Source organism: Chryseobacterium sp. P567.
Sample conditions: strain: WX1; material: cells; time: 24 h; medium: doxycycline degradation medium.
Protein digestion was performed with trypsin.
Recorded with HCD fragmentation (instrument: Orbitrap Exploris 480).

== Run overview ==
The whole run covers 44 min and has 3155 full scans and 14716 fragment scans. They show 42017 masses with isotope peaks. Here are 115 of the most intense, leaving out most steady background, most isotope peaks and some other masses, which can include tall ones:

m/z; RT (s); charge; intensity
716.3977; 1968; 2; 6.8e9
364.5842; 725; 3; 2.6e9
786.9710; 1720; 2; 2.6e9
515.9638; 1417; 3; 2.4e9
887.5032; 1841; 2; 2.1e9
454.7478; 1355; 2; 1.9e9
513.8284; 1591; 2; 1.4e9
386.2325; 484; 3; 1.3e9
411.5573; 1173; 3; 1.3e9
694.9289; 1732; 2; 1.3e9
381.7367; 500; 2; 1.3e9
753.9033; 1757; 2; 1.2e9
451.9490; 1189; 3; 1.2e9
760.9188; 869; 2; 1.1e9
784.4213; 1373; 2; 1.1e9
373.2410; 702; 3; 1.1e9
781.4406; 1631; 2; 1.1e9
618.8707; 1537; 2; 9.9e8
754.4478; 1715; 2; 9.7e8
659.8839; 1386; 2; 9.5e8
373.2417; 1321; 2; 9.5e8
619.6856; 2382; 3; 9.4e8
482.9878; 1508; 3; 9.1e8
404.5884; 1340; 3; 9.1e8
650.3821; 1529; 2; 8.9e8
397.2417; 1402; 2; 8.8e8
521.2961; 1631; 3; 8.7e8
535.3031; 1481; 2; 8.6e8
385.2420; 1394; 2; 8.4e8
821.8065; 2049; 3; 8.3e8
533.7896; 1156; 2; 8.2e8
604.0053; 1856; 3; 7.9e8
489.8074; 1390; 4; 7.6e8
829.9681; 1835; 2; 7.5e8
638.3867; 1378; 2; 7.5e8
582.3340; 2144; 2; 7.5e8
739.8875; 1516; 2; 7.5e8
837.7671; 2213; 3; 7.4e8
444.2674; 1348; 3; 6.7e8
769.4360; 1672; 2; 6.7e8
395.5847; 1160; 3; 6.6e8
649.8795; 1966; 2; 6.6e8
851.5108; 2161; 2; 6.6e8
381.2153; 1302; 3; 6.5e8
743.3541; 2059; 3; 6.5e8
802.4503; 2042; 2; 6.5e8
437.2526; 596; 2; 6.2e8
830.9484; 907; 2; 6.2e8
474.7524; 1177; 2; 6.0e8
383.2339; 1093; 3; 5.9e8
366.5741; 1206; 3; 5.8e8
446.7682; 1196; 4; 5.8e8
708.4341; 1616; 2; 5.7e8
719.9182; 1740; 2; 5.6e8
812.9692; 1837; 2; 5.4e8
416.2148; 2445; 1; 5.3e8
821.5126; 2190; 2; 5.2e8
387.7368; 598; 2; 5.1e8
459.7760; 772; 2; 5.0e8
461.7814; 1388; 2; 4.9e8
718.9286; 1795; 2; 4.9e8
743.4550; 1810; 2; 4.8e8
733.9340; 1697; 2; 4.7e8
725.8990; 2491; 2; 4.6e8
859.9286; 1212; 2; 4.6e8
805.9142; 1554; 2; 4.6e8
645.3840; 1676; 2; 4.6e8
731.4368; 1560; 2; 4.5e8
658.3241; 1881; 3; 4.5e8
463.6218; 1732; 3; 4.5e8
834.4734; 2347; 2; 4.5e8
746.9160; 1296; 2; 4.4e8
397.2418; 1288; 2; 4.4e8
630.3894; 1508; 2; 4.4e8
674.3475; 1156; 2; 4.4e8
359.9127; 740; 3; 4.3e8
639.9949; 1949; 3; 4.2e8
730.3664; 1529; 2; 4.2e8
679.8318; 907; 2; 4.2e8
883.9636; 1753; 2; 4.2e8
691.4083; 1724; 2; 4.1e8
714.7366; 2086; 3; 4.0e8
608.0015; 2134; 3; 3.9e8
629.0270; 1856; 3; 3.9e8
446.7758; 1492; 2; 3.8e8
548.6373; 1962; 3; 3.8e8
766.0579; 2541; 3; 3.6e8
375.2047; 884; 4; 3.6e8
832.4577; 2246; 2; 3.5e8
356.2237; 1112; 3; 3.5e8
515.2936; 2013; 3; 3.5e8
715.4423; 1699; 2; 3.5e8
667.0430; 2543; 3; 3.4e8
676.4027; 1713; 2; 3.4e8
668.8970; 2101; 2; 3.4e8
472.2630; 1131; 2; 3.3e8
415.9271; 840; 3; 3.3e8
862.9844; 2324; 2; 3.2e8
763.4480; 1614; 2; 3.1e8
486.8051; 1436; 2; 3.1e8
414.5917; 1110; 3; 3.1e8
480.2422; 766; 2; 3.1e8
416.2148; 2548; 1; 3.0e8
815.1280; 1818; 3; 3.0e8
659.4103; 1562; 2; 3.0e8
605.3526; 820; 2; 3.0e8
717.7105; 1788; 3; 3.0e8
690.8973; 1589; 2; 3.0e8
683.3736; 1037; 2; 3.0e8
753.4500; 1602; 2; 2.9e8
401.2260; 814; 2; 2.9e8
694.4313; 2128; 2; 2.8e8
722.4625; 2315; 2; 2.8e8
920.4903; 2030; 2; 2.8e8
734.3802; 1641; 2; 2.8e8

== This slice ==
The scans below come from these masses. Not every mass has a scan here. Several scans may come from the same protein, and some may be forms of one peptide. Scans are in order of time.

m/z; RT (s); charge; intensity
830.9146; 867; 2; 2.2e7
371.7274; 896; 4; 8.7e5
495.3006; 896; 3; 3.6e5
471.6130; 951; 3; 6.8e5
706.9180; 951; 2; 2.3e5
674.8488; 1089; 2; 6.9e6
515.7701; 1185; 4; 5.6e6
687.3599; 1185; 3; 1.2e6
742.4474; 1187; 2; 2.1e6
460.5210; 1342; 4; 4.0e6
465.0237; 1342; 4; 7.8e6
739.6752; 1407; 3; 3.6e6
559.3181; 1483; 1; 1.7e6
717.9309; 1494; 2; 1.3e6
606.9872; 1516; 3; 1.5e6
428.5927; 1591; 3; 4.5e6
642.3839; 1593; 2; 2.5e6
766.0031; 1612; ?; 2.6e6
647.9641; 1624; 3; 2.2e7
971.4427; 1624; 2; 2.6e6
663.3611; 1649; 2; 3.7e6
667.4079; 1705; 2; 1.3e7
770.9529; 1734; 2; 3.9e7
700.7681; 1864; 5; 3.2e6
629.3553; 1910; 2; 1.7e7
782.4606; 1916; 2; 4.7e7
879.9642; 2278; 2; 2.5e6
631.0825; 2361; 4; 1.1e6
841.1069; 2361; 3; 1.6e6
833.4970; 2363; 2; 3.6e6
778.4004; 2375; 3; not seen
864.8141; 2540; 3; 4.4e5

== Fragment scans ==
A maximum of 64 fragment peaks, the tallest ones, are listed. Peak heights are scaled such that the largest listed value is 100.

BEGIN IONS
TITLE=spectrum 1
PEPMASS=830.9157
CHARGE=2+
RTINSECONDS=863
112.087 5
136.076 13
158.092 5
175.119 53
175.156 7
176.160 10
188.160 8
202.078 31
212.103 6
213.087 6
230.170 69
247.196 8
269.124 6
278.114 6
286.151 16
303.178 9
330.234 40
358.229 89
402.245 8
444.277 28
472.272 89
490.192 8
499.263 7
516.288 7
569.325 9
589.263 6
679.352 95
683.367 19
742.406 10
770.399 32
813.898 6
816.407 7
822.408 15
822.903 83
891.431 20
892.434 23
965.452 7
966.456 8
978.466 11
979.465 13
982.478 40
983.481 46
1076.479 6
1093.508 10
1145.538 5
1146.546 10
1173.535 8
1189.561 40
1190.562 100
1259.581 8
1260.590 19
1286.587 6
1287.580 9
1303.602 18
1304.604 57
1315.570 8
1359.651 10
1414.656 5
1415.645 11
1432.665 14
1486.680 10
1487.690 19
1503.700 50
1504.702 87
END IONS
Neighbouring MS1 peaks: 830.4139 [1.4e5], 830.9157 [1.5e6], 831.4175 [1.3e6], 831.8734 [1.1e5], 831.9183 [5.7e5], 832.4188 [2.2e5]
Peptide matches:
#1 [TMT6plex]-QNPNSPDYNVQR | very high
Fragment ions: 112.087 = imm R-NH3, 136.076 = imm Y, 158.092 = y1-NH3+, 175.119 = y1+, 212.103 = int(NP), 213.087 = int(PD), 230.170 = intact tag, 278.114 = int(YN), 286.151 = y2-NH3+, 303.178 = y2+, 330.234 = a1+, 358.229 = b1+, 402.245 = y3+, 444.277 = a2+, 472.272 = b2+, 490.192 = int(PDYN), 499.263 = y4-NH3+, 516.288 = y4+, 569.325 = b3+, 589.263 = int(PDYNV), 679.352 = y5+, 683.367 = b4+, 742.406 = a5+, 770.399 = b5+, 822.408 = precursor-NH3++, 891.431 = y7+, 965.452 = b7-NH3+, 966.456 = b7-NH3+ isotope, 978.466 = y8+, 979.465 = y8+ isotope, 982.478 = b7+, 983.481 = b7+ isotope, 1145.538 = b8+, 1189.561 = y10+, 1259.581 = b9+, 1286.587 = y11-NH3+, 1287.580 = y11-NH3+ isotope, 1303.602 = y11+

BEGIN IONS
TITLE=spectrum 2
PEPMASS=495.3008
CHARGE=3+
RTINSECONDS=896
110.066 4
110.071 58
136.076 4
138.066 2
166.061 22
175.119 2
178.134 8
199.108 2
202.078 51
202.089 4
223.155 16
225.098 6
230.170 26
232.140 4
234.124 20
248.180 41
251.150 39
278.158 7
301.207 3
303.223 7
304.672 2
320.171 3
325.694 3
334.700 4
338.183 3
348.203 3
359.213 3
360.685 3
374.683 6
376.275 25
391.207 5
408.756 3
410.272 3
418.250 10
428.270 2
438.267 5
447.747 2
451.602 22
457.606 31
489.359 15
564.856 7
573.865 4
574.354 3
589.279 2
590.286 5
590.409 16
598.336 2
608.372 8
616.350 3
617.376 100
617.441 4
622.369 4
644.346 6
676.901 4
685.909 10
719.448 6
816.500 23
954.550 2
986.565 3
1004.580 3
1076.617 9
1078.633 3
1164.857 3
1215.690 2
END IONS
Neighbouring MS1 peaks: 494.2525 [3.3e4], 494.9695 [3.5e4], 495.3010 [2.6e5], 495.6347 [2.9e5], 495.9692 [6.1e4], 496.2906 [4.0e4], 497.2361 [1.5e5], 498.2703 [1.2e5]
Peptide matches:
#1 [TMT6plex]-LHSTPETIK[TMT6plex] | very high
Fragment ions: 110.071 = imm H, 230.170 = intact tag, 325.694 = b4-H2O++, 334.700 = b4++, 376.275 = y1+, 408.756 = y5++, 447.747 = b6++, 489.359 = y2+, 590.409 = y3+, 719.448 = y4+, 816.500 = y5+, 986.565 = y7-H2O+, 1004.580 = y7+

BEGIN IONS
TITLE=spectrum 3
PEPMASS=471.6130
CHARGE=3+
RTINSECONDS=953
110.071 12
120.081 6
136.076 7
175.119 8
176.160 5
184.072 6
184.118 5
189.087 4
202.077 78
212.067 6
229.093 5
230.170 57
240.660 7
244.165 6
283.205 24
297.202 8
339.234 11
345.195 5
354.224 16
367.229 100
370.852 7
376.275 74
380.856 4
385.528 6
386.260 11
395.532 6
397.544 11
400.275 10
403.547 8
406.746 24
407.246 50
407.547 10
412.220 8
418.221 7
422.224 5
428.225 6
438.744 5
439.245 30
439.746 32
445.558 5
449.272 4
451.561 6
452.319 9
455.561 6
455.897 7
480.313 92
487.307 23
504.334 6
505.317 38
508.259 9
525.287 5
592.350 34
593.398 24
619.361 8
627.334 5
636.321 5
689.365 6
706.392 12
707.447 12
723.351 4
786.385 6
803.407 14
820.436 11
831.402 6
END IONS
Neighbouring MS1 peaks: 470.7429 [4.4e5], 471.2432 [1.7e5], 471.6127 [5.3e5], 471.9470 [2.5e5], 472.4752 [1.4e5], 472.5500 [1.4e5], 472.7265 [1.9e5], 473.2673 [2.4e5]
Peptide matches:
#1 [TMT6plex]-HLINNSEK[TMT6plex] | very high
Fragment ions: 110.071 = imm H, 184.118 = b1++, 229.093 = int(NN), 230.170 = intact tag, 240.660 = b2++, 297.202 = b3++, 339.234 = a1+, 354.224 = b4++, 367.229 = b1+, 376.275 = y1+, 452.319 = a2+, 480.313 = b2+, 487.307 = y2-H2O+, 505.317 = y2+, 592.350 = y3+, 593.398 = b3+, 689.365 = y4-NH3+, 706.392 = y4+, 707.447 = b4+, 803.407 = y5-NH3+, 820.436 = y5+

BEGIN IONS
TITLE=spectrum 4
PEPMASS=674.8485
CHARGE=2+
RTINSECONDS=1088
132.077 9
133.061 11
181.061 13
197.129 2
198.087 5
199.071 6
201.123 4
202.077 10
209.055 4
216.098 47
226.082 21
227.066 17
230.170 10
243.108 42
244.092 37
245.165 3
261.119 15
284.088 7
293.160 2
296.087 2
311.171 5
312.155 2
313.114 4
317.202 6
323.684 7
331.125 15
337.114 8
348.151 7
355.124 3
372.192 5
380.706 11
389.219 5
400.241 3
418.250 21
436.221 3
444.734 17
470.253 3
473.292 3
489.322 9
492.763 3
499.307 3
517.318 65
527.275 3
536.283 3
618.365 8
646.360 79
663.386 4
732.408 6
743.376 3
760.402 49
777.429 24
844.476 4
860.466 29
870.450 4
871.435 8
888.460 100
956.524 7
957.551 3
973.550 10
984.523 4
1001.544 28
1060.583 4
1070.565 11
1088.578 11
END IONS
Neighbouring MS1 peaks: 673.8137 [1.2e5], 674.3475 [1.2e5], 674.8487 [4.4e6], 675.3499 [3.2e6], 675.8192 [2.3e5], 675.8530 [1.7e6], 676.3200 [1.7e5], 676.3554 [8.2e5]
Peptide matches:
#1 [TMT6plex]-STVENQLSQN | very high
Fragment ions: 133.061 = y1+, 198.087 = int(SQ-H2O), 201.123 = int(TV), 216.098 = int(SQ), 230.170 = intact tag, 243.108 = y2-H2O+, 244.092 = y2-NH3+, 261.119 = y2+, 317.202 = b1+, 331.125 = y3-NH3+, 348.151 = y3+, 400.241 = b2-H2O+, 418.250 = b2+, 489.322 = a3+, 499.307 = b3-H2O+, 517.318 = b3+, 618.365 = a4+, 646.360 = b4+, 732.408 = a5+, 743.376 = b5-NH3+, 760.402 = b5+, 860.466 = a6+, 870.450 = b6-H2O+, 871.435 = b6-NH3+, 888.460 = b6+, 973.550 = a7+, 984.523 = b7-NH3+, 1001.544 = b7+, 1060.583 = a8+, 1070.565 = b8-H2O+, 1088.578 = b8+

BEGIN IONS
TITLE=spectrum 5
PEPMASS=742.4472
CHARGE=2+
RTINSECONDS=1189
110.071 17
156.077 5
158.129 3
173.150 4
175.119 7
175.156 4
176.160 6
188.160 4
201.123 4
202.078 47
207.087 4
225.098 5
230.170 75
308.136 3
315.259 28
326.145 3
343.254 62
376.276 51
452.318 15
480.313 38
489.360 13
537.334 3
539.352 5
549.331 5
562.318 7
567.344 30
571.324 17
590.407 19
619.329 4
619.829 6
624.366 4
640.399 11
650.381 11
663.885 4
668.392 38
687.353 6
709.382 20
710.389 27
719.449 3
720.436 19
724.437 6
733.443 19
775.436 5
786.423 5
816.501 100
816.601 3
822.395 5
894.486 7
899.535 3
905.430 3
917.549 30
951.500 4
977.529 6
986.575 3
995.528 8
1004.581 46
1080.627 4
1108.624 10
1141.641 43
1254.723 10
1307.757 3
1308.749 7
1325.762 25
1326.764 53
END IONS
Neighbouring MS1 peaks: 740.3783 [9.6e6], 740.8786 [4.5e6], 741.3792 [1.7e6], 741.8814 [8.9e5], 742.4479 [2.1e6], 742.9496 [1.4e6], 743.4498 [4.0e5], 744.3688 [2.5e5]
The same neutral mass as scan 2, in a different charge state, but 5 min later. The peaks in common include scan 2's y1+, y2+, y3+, y4+, y5+ and y7+.
Peptide matches:
#1 [TMT6plex]-LHSTPETIK[TMT6plex] | very high
Fragment ions: 110.071 = imm H, 207.087 = int(HS-H2O), 225.098 = int(HS), 230.170 = intact tag, 308.136 = int(HST-H2O), 315.259 = a1+, 326.145 = int(HST), 343.254 = b1+, 376.276 = y1+, 452.318 = a2+, 480.313 = b2+, 489.360 = y2+, 539.352 = a3+, 549.331 = b3-H2O+, 562.318 = y8-H2O++, 567.344 = b3+, 571.324 = y8++, 590.407 = y3+, 640.399 = a4+, 650.381 = b4-H2O+, 668.392 = b4+, 719.449 = y4+, 733.443 = precursor-H2O++, 816.501 = y5+, 894.486 = b6+, 899.535 = y6-H2O+, 917.549 = y6+, 977.529 = b7-H2O+, 986.575 = y7-H2O+, 995.528 = b7+, 1004.581 = y7+, 1080.627 = a8+, 1108.624 = b8+, 1141.641 = y8+

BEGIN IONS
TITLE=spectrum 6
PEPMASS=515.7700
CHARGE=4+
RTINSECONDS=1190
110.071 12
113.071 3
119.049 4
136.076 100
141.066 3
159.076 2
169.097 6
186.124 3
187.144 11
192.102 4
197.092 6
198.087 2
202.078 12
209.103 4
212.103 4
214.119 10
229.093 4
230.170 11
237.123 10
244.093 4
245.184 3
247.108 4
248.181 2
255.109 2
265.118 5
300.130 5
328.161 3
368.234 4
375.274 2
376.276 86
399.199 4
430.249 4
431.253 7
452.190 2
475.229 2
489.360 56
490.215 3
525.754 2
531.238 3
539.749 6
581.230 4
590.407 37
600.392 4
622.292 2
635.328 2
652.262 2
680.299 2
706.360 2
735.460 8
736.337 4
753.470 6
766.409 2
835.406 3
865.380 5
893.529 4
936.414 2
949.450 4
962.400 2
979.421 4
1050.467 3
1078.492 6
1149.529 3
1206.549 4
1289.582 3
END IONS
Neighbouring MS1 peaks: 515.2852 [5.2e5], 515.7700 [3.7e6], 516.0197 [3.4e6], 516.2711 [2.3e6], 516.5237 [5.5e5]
Peptide matches:
#1 VNNAVHAENEAGTYTLK[TMT6plex] | very high
Fragment ions: 110.071 = imm H, 136.076 = imm Y, 141.066 = int(GT-H2O), 159.076 = int(GT), 186.124 = a2+, 197.092 = b2-NH3+, 209.103 = int(HA), 214.119 = b2+, 229.093 = int(NN), 230.170 = intact tag, 237.123 = int(TY-CO), 244.093 = int(EN), 245.184 = y2++, 247.108 = int(TY-H2O), 265.118 = int(TY), 300.130 = int(NNA), 328.161 = b3+, 368.234 = y4-H2O++, 376.276 = y1+, 399.199 = b4+, 452.190 = int(HAEN), 475.229 = b9++, 489.360 = y2+, 531.238 = b10-NH3++, 539.749 = b10++, 590.407 = y3+, 635.328 = b6+, 706.360 = b7+, 735.460 = y4-H2O+, 753.470 = y4+, 835.406 = b8+, 893.529 = y6-H2O+, 949.450 = b9+, 1078.492 = b10+, 1149.529 = b11+, 1206.549 = b12+, 1289.582 = b13-H2O+

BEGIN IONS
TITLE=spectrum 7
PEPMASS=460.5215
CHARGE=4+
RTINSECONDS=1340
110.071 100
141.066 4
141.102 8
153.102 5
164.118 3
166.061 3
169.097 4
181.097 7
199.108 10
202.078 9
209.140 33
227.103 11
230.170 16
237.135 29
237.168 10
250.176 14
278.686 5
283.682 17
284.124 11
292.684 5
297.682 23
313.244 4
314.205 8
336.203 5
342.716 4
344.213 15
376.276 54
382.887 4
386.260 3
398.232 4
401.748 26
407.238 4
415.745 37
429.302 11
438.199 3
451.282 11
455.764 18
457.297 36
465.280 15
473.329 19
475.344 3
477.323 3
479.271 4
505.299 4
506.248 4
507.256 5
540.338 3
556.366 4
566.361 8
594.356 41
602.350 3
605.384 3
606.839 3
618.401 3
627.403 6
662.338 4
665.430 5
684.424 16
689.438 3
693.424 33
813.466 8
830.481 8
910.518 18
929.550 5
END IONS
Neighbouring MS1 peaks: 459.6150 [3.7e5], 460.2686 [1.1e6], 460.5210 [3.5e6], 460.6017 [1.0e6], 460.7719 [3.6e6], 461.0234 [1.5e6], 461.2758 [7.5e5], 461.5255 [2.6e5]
Peptide matches:
#1 [TMT6plex]-NIHVHVPEGAT[Dehydrated]PK[TMT6plex] | high
Fragment ions: 110.071 = imm H, 153.102 = int(T[Dehydrated]P-CO), 181.097 = int(T[Dehydrated]P), 199.108 = int(PE-CO), 209.140 = int(HV-CO), 227.103 = int(PE), 230.170 = intact tag, 237.135 = int(HV), 237.168 = y2++, 278.686 = y3++, 284.124 = int(PEG), 297.682 = b3++, 314.205 = y4++, 336.203 = int(VHV), 342.716 = y5++, 344.213 = b1+, 376.276 = y1+, 382.887 = y9+++, 398.232 = y6-H2O++, 407.238 = y6++, 415.745 = b5++, 429.302 = a2+, 438.199 = int(PEGAT[Dehydrated]), 455.764 = y7++, 457.297 = b2+, 465.280 = b6++, 473.329 = y2+, 505.299 = y8++, 556.366 = y3+, 566.361 = a3+, 594.356 = b3+, 606.839 = b9++, 627.403 = y4+, 665.430 = a4+, 684.424 = y5+, 693.424 = b4+, 813.466 = y6+, 830.481 = b5+, 910.518 = y7+, 929.550 = b6+

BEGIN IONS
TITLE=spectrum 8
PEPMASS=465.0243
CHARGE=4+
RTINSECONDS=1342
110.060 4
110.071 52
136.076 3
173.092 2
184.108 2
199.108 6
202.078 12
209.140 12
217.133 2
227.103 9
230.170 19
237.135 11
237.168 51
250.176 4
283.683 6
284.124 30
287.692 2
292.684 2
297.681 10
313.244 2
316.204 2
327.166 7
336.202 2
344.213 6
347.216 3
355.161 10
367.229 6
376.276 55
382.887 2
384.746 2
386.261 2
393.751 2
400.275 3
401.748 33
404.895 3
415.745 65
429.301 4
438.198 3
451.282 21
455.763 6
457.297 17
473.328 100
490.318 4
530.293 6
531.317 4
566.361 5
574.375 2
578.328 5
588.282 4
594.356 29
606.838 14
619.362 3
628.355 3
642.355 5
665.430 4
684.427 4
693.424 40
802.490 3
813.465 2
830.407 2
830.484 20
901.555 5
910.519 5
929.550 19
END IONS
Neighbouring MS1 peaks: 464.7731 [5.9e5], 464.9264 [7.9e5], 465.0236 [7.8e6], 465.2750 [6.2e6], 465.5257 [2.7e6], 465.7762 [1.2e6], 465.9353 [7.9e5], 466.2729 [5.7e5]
Relative to scan 7, this peptide measures about 18.01 Da heavier. The peaks in common include scan 7's b4+, b5+, b5++, b6+, b9++, y1+, y2+ and y2++. Shifted by that mass, divided by the ion's charge: scan 7's y3+ to 574.375, y3++ to 287.692.
Peptide matches:
#1 [TMT6plex]-NIHVHVPEGATPK[TMT6plex] | very high
Fragment ions: 110.071 = imm H, 173.092 = int(AT), 199.108 = int(TP), 209.140 = int(HV-CO), 227.103 = int(PE), 230.170 = intact tag, 237.135 = int(HV), 237.168 = y2++, 284.124 = int(PEG), 287.692 = y3++, 297.681 = b3++, 327.166 = int(GATP), 336.202 = int(VHV), 344.213 = b1+, 347.216 = b4++, 355.161 = int(PEGA), 376.276 = y1+, 404.895 = b9+++, 415.745 = b5++, 429.301 = a2+, 455.763 = y7-H2O++, 457.297 = b2+, 473.328 = y2+, 566.361 = a3+, 574.375 = y3+, 578.328 = b8++, 594.356 = b3+, 606.838 = b9++, 642.355 = b10++, 665.430 = a4+, 684.427 = y5-H2O+, 693.424 = b4+, 802.490 = a5+, 830.484 = b5+, 901.555 = a6+, 910.519 = y7-H2O+, 929.550 = b6+

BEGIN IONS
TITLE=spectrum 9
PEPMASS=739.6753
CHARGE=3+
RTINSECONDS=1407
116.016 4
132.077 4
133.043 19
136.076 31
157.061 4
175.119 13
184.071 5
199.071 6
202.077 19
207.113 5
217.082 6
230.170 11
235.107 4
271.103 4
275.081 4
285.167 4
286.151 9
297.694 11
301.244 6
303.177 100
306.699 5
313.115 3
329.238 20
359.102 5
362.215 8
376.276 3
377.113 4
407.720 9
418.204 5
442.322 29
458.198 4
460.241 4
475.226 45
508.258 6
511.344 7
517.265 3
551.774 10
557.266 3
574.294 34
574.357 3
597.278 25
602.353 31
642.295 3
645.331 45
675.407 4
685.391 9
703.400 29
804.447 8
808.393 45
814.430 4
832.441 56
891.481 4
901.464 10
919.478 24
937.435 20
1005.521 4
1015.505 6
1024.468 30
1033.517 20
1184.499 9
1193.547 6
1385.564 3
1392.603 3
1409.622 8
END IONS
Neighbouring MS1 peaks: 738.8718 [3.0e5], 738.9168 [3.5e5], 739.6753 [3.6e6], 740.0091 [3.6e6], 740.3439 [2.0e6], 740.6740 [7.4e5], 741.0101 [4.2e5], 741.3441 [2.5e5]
Peptide matches:
#1 [TMT6plex]-VIC[Carbamidomethyl]TESNC[Carbamidomethyl]SEYAVGDQR | very high
Fragment ions: 133.043 = imm C(cam), 136.076 = imm Y, 175.119 = y1+, 199.071 = int(ES-H2O), 207.113 = int(YA-CO), 217.082 = int(ES), 230.170 = intact tag, 235.107 = int(YA), 275.081 = int(NC[Carbamidomethyl]), 285.167 = y2-H2O+, 286.151 = y2-NH3+, 301.244 = a1+, 303.177 = y2+, 329.238 = b1+, 359.102 = int(C[Carbamidomethyl]SE-H2O), 377.113 = int(C[Carbamidomethyl]SE), 418.204 = y3+, 442.322 = b2+, 458.198 = y4-NH3+, 475.226 = y4+, 557.266 = y5-NH3+, 574.294 = y5+, 574.357 = a3+, 602.353 = b3+, 645.331 = y6+, 675.407 = a4+, 685.391 = b4-H2O+, 703.400 = b4+, 804.447 = a5+, 808.393 = y7+, 814.430 = b5-H2O+, 832.441 = b5+, 891.481 = a6+, 901.464 = b6-H2O+, 919.478 = b6+, 937.435 = y8+, 1005.521 = a7+, 1015.505 = b7-H2O+, 1024.468 = y9+, 1033.517 = b7+, 1184.499 = y10+, 1193.547 = b8+, 1385.564 = y12+, 1392.603 = b10-NH3+, 1409.622 = b10+

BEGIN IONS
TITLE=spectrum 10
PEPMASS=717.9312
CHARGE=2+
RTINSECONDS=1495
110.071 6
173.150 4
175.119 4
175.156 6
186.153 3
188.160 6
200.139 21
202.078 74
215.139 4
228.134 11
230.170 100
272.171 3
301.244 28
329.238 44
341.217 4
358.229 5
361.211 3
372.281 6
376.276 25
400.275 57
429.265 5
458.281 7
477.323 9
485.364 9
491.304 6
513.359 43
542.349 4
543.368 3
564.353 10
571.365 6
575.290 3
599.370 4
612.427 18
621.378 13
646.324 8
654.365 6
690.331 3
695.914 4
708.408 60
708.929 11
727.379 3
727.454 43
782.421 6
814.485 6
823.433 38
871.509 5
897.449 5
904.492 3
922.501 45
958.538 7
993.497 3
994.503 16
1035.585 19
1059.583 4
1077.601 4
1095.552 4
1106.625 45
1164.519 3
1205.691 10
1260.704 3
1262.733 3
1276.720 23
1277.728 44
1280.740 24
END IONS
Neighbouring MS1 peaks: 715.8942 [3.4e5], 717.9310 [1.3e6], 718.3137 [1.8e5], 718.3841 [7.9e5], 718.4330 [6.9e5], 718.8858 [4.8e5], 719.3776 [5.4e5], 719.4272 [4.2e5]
Peptide matches:
#1 [TMT6plex]-VAIVDSGSTK[TMT6plex] | very high
Fragment ions: 230.170 = intact tag, 301.244 = a1+, 329.238 = b1+, 372.281 = a2+, 376.276 = y1+, 400.275 = b2+, 477.323 = y2+, 485.364 = a3+, 513.359 = b3+, 564.353 = y3+, 612.427 = b4+, 621.378 = y4+, 708.408 = y5+, 708.929 = precursor-H2O++, 727.454 = b5+, 814.485 = b6+, 823.433 = y6+, 871.509 = b7+, 904.492 = y7-H2O+, 922.501 = y7+, 958.538 = b8+, 1035.585 = y8+, 1059.583 = b9+, 1106.625 = y9+

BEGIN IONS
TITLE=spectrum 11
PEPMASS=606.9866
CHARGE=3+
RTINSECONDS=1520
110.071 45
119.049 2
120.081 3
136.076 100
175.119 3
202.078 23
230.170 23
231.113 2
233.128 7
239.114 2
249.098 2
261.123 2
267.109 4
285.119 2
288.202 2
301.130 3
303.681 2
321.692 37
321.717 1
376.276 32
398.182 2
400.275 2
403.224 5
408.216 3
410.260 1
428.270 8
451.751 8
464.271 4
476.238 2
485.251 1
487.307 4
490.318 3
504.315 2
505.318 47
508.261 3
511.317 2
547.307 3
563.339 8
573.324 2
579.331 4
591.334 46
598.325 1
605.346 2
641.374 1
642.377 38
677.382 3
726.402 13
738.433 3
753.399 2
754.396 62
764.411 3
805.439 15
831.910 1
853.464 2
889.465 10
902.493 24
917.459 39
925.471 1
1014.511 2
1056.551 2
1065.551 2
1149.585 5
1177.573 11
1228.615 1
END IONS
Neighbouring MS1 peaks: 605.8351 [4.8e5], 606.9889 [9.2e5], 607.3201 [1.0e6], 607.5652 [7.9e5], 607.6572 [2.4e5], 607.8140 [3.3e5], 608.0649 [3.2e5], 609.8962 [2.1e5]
Peptide matches:
#1 [TMT6plex]-PTYYYPYHEK[TMT6plex] | very high
Fragment ions: 110.071 = imm H, 136.076 = imm Y, 230.170 = intact tag, 233.128 = int(YP-CO), 239.114 = int(HE-CO), 249.098 = int(HE-H2O), 261.123 = int(YP), 267.109 = int(HE), 301.130 = int(YH), 321.692 = y3++, 376.276 = y1+, 398.182 = int(PYH), 400.275 = a2+, 403.224 = y4++, 410.260 = b2-H2O+, 428.270 = b2+, 451.751 = y5++, 487.307 = y2-H2O+, 505.318 = y2+, 563.339 = a3+, 573.324 = b3-H2O+, 591.334 = b3+, 642.377 = y3+, 726.402 = a4+, 754.396 = b4+, 805.439 = y4+, 889.465 = a5+, 902.493 = y5+, 917.459 = b5+, 1014.511 = b6+, 1065.551 = y6+, 1149.585 = a7+, 1177.573 = b7+, 1228.615 = y7+

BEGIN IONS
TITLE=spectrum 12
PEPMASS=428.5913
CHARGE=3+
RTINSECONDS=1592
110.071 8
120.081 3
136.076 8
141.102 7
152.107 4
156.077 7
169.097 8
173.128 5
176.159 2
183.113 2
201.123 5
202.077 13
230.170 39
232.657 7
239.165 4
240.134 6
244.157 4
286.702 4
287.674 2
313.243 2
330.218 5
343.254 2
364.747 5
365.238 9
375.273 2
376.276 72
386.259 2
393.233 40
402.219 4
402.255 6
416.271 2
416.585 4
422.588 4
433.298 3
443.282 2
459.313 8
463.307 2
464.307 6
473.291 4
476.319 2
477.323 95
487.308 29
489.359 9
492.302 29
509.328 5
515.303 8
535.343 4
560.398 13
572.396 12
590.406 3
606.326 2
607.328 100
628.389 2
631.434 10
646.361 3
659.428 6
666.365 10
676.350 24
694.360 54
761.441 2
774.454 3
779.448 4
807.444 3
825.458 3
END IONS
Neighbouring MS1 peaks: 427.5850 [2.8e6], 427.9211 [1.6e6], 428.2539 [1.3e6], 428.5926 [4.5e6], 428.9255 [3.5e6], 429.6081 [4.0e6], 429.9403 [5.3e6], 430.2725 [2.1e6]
Peptide matches:
#1 [TMT6plex]-YVN[Deamidated]SLTK[TMT6plex] | very high
Fragment ions: 136.076 = imm Y, 173.128 = int(SL-CO), 183.113 = int(SL-H2O), 201.123 = int(SL), 230.170 = intact tag, 239.165 = y2++, 286.702 = y3-H2O++, 330.218 = y4-H2O++, 365.238 = a1+, 376.276 = y1+, 393.233 = b1+, 422.588 = precursor-H2O+++, 459.313 = y2-H2O+, 464.307 = a2+, 477.323 = y2+, 492.302 = b2+, 572.396 = y3-H2O+, 590.406 = y3+, 607.328 = b3+, 659.428 = y4-H2O+, 666.365 = a4+, 676.350 = b4-H2O+, 694.360 = b4+, 774.454 = y5-H2O+, 779.448 = a5+, 807.444 = b5+

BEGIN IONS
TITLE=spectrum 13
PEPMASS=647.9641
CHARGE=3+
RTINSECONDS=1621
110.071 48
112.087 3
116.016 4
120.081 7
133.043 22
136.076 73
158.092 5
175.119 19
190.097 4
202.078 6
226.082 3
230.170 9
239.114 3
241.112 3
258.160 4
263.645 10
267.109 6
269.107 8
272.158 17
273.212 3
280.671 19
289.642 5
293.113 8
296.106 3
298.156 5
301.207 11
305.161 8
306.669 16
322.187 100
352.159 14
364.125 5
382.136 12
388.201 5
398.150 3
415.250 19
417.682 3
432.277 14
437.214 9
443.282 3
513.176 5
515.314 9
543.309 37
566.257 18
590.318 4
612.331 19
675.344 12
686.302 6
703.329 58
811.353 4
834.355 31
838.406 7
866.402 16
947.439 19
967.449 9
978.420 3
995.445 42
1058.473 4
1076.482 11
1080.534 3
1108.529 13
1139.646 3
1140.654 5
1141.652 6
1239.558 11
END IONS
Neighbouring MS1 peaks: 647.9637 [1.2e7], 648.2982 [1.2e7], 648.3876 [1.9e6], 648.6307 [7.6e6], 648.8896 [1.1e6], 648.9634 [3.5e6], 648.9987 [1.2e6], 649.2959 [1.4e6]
Peptide matches:
#1 [TMT6plex]-ANQC[Carbamidomethyl]YELMHEDFR | very high
Fragment ions: 110.071 = imm H, 112.087 = imm R-NH3, 120.081 = imm F, 133.043 = imm C(cam), 136.076 = imm Y, 158.092 = y1-NH3+, 175.119 = y1+, 230.170 = intact tag, 239.114 = int(HE-CO), 241.112 = int(MH-CO), 267.109 = int(HE), 269.107 = int(MH), 273.212 = a1+, 293.113 = int(YE), 301.207 = b1+, 305.161 = y2-NH3+, 322.187 = y2+, 352.159 = y5++, 364.125 = int(HED-H2O), 382.136 = int(HED), 398.150 = int(MHE), 415.250 = b2+, 417.682 = y6++, 437.214 = y3+, 513.176 = int(MHED), 515.314 = a3+, 543.309 = b3+, 566.257 = y4+, 834.355 = y6+, 838.406 = a5+, 866.402 = b5+, 947.439 = y7+, 967.449 = a6+, 978.420 = b6-NH3+, 995.445 = b6+, 1058.473 = y8-H2O+, 1076.482 = y8+, 1080.534 = a7+, 1108.529 = b7+, 1239.558 = b8+

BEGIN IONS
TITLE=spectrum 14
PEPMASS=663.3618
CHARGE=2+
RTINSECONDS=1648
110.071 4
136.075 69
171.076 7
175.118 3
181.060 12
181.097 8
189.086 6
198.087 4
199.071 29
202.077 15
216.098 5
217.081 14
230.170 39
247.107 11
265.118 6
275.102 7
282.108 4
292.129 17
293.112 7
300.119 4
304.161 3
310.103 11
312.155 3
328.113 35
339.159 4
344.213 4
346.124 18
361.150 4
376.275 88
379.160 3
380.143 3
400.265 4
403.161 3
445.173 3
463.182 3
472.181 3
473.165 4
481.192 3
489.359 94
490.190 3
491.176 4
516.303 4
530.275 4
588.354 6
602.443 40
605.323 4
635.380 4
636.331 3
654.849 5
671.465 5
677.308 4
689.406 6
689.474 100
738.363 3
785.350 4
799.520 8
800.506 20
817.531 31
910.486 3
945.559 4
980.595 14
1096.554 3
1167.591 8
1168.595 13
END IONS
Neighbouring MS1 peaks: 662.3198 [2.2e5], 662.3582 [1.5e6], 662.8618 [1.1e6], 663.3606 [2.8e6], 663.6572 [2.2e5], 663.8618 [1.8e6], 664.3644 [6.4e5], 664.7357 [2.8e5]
Peptide matches:
#1 ESEYQSLLK[TMT6plex] | very high
Fragment ions: 136.075 = imm Y, 189.086 = a2+, 198.087 = int(QS-H2O), 199.071 = b2-H2O+, 216.098 = int(QS), 217.081 = b2+, 230.170 = intact tag, 265.118 = int(EY-CO), 275.102 = int(EY-H2O), 292.129 = int(YQ), 293.112 = int(EY), 328.113 = b3-H2O+, 346.124 = b3+, 361.150 = int(YQS-H2O), 376.275 = y1+, 379.160 = int(YQS), 380.143 = int(SEY), 400.265 = y5-H2O++, 489.359 = y2+, 491.176 = b4-H2O+, 602.443 = y3+, 654.849 = precursor-NH3++, 671.465 = y4-H2O+, 689.474 = y4+, 799.520 = y5-H2O+, 800.506 = y5-NH3+, 817.531 = y5+, 980.595 = y6+

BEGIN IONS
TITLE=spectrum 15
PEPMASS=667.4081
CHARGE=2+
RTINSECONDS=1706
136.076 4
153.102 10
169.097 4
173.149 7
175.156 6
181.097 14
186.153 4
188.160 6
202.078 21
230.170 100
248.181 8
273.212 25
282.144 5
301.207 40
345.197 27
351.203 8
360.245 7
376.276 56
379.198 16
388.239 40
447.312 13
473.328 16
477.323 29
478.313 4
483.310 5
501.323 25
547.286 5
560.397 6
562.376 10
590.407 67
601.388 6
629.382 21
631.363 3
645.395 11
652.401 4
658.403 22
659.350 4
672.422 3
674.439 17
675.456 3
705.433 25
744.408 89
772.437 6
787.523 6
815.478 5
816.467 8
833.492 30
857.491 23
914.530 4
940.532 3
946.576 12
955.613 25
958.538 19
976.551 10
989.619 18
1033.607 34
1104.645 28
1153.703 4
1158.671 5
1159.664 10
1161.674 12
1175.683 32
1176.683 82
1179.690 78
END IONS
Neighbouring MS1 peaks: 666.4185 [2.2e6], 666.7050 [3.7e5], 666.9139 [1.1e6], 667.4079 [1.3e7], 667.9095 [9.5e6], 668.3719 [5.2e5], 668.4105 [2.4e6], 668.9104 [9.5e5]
Peptide matches:
#1 [TMT6plex]-N[Deamidated]SNLISVK[TMT6plex] | very low
Fragment ions: 230.170 = intact tag, 345.197 = b1+, 376.276 = y1+, 562.376 = y3+, 631.363 = a4+, 658.403 = precursor-H2O++, 659.350 = b4+, 675.456 = y4+, 772.437 = b5+, 940.532 = b7-H2O+, 958.538 = b7+, 989.619 = y7+

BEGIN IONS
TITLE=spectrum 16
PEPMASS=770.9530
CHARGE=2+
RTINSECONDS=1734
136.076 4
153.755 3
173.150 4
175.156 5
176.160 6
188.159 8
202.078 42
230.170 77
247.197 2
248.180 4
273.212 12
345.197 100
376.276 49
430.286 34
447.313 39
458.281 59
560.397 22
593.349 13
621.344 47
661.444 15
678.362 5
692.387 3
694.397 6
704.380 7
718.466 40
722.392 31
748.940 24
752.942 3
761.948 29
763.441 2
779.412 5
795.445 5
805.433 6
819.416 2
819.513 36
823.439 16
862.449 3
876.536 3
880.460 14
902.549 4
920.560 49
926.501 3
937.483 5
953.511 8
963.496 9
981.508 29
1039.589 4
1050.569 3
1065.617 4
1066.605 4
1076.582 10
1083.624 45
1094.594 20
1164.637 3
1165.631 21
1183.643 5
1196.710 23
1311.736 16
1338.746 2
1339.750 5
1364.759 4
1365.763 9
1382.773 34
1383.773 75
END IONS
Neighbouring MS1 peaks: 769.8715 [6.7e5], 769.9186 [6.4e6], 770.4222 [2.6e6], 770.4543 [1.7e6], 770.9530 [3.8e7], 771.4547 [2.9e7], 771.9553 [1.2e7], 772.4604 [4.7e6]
Peptide matches:
#1 [TMT6plex]-DIYTTGTLAK[TMT6plex] | very high
Fragment ions: 136.076 = imm Y, 230.170 = intact tag, 345.197 = b1+, 376.276 = y1+, 430.286 = a2+, 447.313 = y2+, 458.281 = b2+, 560.397 = y3+, 593.349 = a3+, 621.344 = b3+, 661.444 = y4+, 694.397 = a4+, 704.380 = b4-H2O+, 718.466 = y5+, 722.392 = b4+, 761.948 = precursor-H2O++, 795.445 = a5+, 805.433 = b5-H2O+, 819.513 = y6+, 823.439 = b5+, 862.449 = b6-H2O+, 880.460 = b6+, 902.549 = y7-H2O+, 920.560 = y7+, 953.511 = a7+, 963.496 = b7-H2O+, 981.508 = b7+, 1065.617 = y8-H2O+, 1066.605 = y8-NH3+, 1076.582 = b8-H2O+, 1083.624 = y8+, 1094.594 = b8+, 1165.631 = b9+, 1196.710 = y9+

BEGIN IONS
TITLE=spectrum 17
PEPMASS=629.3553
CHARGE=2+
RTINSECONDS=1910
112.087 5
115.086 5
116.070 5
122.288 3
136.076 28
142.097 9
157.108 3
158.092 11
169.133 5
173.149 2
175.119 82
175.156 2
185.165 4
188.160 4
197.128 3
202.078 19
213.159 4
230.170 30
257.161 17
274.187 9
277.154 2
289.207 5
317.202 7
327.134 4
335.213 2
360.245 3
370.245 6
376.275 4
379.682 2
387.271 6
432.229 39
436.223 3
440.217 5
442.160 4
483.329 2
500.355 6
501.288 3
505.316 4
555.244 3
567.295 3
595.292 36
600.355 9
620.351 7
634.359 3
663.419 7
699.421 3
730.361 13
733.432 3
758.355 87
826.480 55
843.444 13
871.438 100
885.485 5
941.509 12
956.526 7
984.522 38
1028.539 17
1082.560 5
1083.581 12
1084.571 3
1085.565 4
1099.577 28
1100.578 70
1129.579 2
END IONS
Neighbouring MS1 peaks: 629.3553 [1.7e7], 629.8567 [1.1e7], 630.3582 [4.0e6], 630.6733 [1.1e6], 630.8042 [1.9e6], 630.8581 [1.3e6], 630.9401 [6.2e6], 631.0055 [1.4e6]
Peptide matches:
#1 [TMT6plex]-SDYYLIVR | very high
Fragment ions: 112.087 = imm R-NH3, 136.076 = imm Y, 157.108 = y1-H2O+, 158.092 = y1-NH3+, 175.119 = y1+, 185.165 = int(IV-CO), 213.159 = int(IV), 230.170 = intact tag, 257.161 = y2-NH3+, 274.187 = y2+, 277.154 = int(YL), 289.207 = a1+, 317.202 = b1+, 327.134 = int(YY), 370.245 = y3-NH3+, 387.271 = y3+, 432.229 = b2+, 440.217 = int(YYL), 442.160 = int(DYY), 483.329 = y4-NH3+, 500.355 = y4+, 555.244 = int(DYYL), 567.295 = a3+, 595.292 = b3+, 620.351 = precursor-H2O++, 663.419 = y5+, 730.361 = a4+, 758.355 = b4+, 826.480 = y6+, 843.444 = a5+, 871.438 = b5+, 941.509 = y7+, 956.526 = a6+, 984.522 = b6+, 1083.581 = b7+

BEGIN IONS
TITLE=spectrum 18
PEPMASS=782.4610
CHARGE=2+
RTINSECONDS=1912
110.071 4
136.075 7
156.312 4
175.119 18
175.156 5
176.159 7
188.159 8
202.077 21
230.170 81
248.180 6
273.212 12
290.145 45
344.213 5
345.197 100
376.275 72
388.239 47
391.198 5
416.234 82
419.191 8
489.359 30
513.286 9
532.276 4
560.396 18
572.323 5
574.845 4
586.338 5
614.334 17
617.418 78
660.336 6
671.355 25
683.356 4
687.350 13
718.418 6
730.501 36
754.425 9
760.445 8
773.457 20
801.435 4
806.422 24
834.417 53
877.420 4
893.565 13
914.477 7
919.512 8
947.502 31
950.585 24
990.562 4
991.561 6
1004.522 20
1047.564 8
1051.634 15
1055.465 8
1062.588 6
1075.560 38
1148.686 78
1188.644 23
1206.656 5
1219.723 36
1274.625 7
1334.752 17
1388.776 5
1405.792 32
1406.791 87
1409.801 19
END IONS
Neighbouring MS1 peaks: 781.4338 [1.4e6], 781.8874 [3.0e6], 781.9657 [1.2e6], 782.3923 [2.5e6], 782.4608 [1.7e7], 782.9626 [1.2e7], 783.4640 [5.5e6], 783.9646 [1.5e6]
Peptide matches:
#1 [TMT6plex]-DAPTGYIGAIK[TMT6plex] | very high
Fragment ions: 136.075 = imm Y, 230.170 = intact tag, 345.197 = b1+, 376.275 = y1+, 388.239 = a2+, 391.198 = int(GYIG), 416.234 = b2+, 419.191 = int(PTGY), 489.359 = y2+, 513.286 = b3+, 532.276 = int(PTGYI), 560.396 = y3+, 574.845 = y9++, 586.338 = a4+, 614.334 = b4+, 617.418 = y4+, 671.355 = b5+, 730.501 = y5+, 773.457 = precursor-H2O++, 806.422 = a6+, 834.417 = b6+, 893.565 = y6+, 919.512 = a7+, 947.502 = b7+, 950.585 = y7+, 1004.522 = b8+, 1047.564 = a9+, 1051.634 = y8+, 1075.560 = b9+, 1148.686 = y9+, 1188.644 = b10+, 1219.723 = y10+

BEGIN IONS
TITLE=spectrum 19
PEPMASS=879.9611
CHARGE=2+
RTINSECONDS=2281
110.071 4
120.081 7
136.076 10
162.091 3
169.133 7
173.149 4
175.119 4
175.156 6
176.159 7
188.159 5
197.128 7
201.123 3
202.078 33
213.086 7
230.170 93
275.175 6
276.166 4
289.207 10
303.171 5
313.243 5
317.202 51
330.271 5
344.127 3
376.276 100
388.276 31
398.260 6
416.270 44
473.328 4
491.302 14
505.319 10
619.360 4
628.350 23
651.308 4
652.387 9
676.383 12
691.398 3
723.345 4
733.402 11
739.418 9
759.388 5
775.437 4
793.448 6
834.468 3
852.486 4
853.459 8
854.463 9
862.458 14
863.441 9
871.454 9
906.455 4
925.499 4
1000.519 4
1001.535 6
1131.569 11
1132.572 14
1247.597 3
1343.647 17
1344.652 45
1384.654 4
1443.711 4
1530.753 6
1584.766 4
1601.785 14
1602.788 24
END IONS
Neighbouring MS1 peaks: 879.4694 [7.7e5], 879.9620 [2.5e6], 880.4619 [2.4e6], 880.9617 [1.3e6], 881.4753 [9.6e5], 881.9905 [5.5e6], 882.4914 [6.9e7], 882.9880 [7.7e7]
Peptide matches:
#1 [TMT6plex]-SVPDMFNSFEK[TMT6plex] | very high
Fragment ions: 120.081 = imm F, 169.133 = int(VP-CO), 197.128 = int(VP), 213.086 = int(PD), 230.170 = intact tag, 289.207 = a1+, 317.202 = b1+, 344.127 = int(PDM), 376.276 = y1+, 388.276 = a2+, 398.260 = b2-H2O+, 416.270 = b2+, 505.319 = y2+, 628.350 = b4+, 652.387 = y3+, 739.418 = y4+, 759.388 = b5+, 853.459 = y5+, 854.463 = y5+ isotope, 871.454 = precursor-NH3++, 906.455 = b6+, 1000.519 = y6+, 1131.569 = y7+, 1132.572 = y7+ isotope, 1343.647 = y9+

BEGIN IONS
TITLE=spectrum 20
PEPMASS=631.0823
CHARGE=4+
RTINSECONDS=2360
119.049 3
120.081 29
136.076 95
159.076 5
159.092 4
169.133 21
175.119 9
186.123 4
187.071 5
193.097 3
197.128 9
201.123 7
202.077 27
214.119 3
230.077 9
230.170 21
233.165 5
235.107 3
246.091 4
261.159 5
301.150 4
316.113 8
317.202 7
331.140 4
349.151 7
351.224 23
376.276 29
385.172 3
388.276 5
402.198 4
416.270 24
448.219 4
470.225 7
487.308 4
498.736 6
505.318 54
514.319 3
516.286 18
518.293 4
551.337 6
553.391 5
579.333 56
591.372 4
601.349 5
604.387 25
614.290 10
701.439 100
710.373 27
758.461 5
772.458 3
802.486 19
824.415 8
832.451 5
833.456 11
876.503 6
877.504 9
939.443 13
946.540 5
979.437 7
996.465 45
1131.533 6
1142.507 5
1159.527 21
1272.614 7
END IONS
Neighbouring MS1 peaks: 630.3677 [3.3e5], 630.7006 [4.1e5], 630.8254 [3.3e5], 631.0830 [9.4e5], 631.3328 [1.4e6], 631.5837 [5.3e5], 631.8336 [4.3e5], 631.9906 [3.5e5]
Peptide matches:
#1 [TMT6plex]-SVYMNN[Deamidated]GYLFSNVTPVEK[TMT6plex] | very high
Fragment ions: 120.081 = imm F, 136.076 = imm Y, 169.133 = int(PV-CO), 186.123 = int(NV-CO), 197.128 = int(PV), 201.123 = int(VT), 214.119 = int(NV), 230.077 = int(NN[Deamidated]), 230.170 = intact tag, 233.165 = int(LF-CO), 235.107 = int(FS), 246.091 = int(MN), 261.159 = int(LF), 301.150 = int(SNV), 317.202 = b1+, 331.140 = int(FSN-H2O), 349.151 = int(FSN), 351.224 = y4++, 376.276 = y1+, 388.276 = a2+, 402.198 = int(SNVT), 416.270 = b2+, 448.219 = int(FSNV), 487.308 = y2-H2O+, 505.318 = y2+, 551.337 = a3+, 579.333 = b3+, 604.387 = y3+, 701.439 = y4+, 710.373 = b4+, 802.486 = y5+, 824.415 = b5+, 939.443 = b6+, 979.437 = b7-NH3+, 996.465 = b7+, 1131.533 = a8+, 1142.507 = b8-NH3+, 1159.527 = b8+, 1272.614 = b9+

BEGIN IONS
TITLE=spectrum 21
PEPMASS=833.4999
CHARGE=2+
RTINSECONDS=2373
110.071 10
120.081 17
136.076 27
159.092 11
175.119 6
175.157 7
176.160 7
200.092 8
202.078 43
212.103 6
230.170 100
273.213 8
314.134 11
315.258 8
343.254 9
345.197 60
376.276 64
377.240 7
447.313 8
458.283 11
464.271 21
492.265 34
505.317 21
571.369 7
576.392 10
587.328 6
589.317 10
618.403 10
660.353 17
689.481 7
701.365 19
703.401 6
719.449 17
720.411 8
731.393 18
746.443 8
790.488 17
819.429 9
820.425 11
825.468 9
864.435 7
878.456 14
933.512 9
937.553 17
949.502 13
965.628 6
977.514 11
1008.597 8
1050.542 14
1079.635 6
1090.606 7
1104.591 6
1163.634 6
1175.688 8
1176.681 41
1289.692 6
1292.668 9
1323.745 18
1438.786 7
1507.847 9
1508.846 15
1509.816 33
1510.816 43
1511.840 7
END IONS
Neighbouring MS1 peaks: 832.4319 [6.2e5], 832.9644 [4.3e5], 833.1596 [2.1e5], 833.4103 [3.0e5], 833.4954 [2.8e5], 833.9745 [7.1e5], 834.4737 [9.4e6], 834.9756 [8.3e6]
Peptide matches:
#1 [TMT6plex]-INEDYLLSIK[TMT6plex] | high
Fragment ions: 136.076 = imm Y, 230.170 = intact tag, 315.258 = a1+, 343.254 = b1+, 376.276 = y1+, 576.392 = y3+, 689.481 = y4+, 701.365 = b4+, 864.435 = b5+, 965.628 = y6+, 977.514 = b6+, 1090.606 = b7+, 1323.745 = y9+
Further peaks fit a co-eluting peptide: [TMT6plex]-DFPAAFATIEK[TMT6plex] [z=2] - 492.265 = b2+, 505.317 = y2+, 589.317 = b3+, 618.403 = y3+, 660.353 = b4+, 719.449 = y4+, 731.393 = b5+, 790.488 = y5+, 937.553 = y6+, 949.502 = b7+, 1008.597 = y7+, 1050.542 = b8+, 1079.635 = y8+, 1163.634 = b9+, 1176.681 = y9+, 1292.668 = b10+

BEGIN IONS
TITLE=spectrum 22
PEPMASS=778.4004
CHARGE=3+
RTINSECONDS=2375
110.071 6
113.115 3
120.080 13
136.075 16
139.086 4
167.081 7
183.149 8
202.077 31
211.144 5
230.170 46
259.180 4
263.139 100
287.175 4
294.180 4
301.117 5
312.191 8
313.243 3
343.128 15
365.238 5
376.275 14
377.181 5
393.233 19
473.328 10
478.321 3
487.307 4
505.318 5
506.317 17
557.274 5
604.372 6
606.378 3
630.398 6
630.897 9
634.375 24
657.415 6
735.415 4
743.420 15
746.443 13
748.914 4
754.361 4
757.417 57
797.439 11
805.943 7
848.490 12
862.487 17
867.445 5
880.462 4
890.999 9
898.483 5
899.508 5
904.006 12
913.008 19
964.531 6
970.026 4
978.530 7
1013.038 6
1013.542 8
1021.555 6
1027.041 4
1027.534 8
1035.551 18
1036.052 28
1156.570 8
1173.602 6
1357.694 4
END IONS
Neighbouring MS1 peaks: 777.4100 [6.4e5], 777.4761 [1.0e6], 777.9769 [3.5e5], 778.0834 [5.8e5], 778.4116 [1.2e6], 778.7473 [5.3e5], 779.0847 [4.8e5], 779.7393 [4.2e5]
Peptide matches:
#1 [TMT6plex]-METYLFNEGFNTPSPK[TMT6plex] | low
Fragment ions: 120.080 = imm F, 136.075 = imm Y, 230.170 = intact tag, 376.275 = y1+, 473.328 = y2+, 657.415 = y4+, 754.361 = b4+, 867.445 = b5+

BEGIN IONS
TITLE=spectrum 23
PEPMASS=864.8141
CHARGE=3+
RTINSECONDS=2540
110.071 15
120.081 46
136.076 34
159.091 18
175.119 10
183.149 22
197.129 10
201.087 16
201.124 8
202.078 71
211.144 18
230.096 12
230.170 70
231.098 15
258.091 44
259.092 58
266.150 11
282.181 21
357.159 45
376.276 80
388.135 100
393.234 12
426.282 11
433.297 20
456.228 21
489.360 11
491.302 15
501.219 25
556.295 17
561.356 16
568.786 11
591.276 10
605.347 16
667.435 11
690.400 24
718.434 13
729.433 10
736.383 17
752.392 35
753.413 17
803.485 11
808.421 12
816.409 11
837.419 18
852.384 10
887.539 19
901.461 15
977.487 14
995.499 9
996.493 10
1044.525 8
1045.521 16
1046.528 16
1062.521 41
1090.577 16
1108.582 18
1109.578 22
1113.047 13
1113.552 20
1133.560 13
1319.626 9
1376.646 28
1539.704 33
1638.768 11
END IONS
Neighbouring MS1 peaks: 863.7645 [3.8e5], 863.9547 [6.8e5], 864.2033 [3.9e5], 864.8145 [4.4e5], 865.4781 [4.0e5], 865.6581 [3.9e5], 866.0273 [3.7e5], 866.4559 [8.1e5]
Peptide matches:
#1 [TMT6plex]-YGNTTAASIPIALSEAIEQGK[TMT6plex] | very high
Fragment ions: 136.076 = imm Y, 230.170 = intact tag, 376.276 = y1+, 393.234 = b1+, 433.297 = y2+, 561.356 = y3+, 690.400 = y4+, 803.485 = y5+, 977.487 = b8-H2O+, 995.499 = b8+, 1108.582 = b9+, 1109.578 = b9+ isotope

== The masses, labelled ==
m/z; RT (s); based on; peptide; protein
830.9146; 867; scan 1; [TMT6plex]-QNPNSPDYNVQR; lon
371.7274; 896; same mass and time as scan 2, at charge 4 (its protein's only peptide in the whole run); [TMT6plex]-LHSTPETIK[TMT6plex]; hemE (rests on one peptide)
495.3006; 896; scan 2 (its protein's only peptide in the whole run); [TMT6plex]-LHSTPETIK[TMT6plex]; hemE (rests on one peptide)
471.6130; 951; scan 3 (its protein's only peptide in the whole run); [TMT6plex]-HLINNSEK[TMT6plex]; proC (rests on one peptide)
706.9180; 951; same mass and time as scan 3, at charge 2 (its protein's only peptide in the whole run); [TMT6plex]-HLINNSEK[TMT6plex]; proC (rests on one peptide)
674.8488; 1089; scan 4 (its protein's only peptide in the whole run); [TMT6plex]-STVENQLSQN; DUF937 domain-containing protein (A0A411DI01) (rests on one peptide)
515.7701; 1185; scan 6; VNNAVHAENEAGTYTLK[TMT6plex]; bamA
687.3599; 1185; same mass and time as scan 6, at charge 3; VNNAVHAENEAGTYTLK[TMT6plex]; bamA
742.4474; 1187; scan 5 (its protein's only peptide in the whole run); [TMT6plex]-LHSTPETIK[TMT6plex]; hemE (rests on one peptide)
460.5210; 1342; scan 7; [TMT6plex]-NIHVHVPEGAT[Dehydrated]PK[TMT6plex]; lon
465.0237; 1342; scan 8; [TMT6plex]-NIHVHVPEGATPK[TMT6plex]; lon
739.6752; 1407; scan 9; [TMT6plex]-VIC[Carbamidomethyl]TESNC[Carbamidomethyl]SEYAVGDQR; Lipocalin-like domain-containing protein (A0A411DIX6)
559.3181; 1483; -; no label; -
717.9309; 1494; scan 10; [TMT6plex]-VAIVDSGSTK[TMT6plex]; ATPase (A0A411DST1)
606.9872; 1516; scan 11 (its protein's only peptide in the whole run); [TMT6plex]-PTYYYPYHEK[TMT6plex]; Alkaline phosphatase family protein (A0A411DI81) (rests on one peptide)
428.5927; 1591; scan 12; [TMT6plex]-YVN[Deamidated]SLTK[TMT6plex]; PorT family protein (A0A411DMS7)
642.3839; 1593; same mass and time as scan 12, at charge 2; [TMT6plex]-YVN[Deamidated]SLTK[TMT6plex]; PorT family protein (A0A411DMS7)
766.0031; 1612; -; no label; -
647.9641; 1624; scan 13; [TMT6plex]-ANQC[Carbamidomethyl]YELMHEDFR; lon
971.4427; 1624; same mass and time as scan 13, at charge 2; [TMT6plex]-ANQC[Carbamidomethyl]YELMHEDFR; lon
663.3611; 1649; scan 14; ESEYQSLLK[TMT6plex]; Lipocalin-like domain-containing protein (A0A411DIX6)
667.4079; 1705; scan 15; [TMT6plex]-N[Deamidated]SNLISVK[TMT6plex] (only a guess); ATPase (A0A411DST1), if the peptide is right
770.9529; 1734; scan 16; [TMT6plex]-DIYTTGTLAK[TMT6plex]; lon
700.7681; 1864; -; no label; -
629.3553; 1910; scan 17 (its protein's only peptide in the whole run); [TMT6plex]-SDYYLIVR; SWIM-type domain-containing protein (A0A0N0IUY6) (rests on one peptide)
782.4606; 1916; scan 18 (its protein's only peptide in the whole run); [TMT6plex]-DAPTGYIGAIK[TMT6plex]; FabZ (A0AAD0Z0Y8) (rests on one peptide)
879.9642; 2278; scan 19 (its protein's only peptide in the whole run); [TMT6plex]-SVPDMFNSFEK[TMT6plex]; Glycosyltransferase family 2 protein (A0AAD0YZ02) (rests on one peptide)
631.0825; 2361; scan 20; [TMT6plex]-SVYMNN[Deamidated]GYLFSNVTPVEK[TMT6plex]; bamA
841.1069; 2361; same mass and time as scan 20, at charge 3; [TMT6plex]-SVYMNN[Deamidated]GYLFSNVTPVEK[TMT6plex]; bamA
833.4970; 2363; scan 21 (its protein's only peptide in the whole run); [TMT6plex]-INEDYLLSIK[TMT6plex]; Reverse transcriptase domain-containing protein (A0A0N0ZUW6) (rests on one peptide)
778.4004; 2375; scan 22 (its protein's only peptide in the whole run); [TMT6plex]-METYLFNEGFNTPSPK[TMT6plex] (uncertain); Uncharacterized protein (A0AAD0YYS2), if the peptide is right (rests on one peptide)
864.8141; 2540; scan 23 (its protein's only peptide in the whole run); [TMT6plex]-YGNTTAASIPIALSEAIEQGK[TMT6plex]; fabH (rests on one peptide)

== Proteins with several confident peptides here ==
- Scans 1, 7, 8, 13 and 16: 4 peptides of Lon protease (lon, A0A411DP11, Chryseobacterium indologenes). These scans cover residues 97-106, 224-236, 310-321 and 691-703 of its 801 residues.
- Scans 6 and 20: 2 peptides of Outer membrane protein assembly factor BamA (bamA, A0A411DNP8, Chryseobacterium indologenes). These scans cover residues 29-45 and 347-364 of its 844 residues.
- Scans 9 and 14: 2 peptides of Lipocalin-like domain-containing protein (EU348_03640, A0A411DIX6, Chryseobacterium indologenes). These scans cover residues 46-54 and 84-100 of its 188 residues.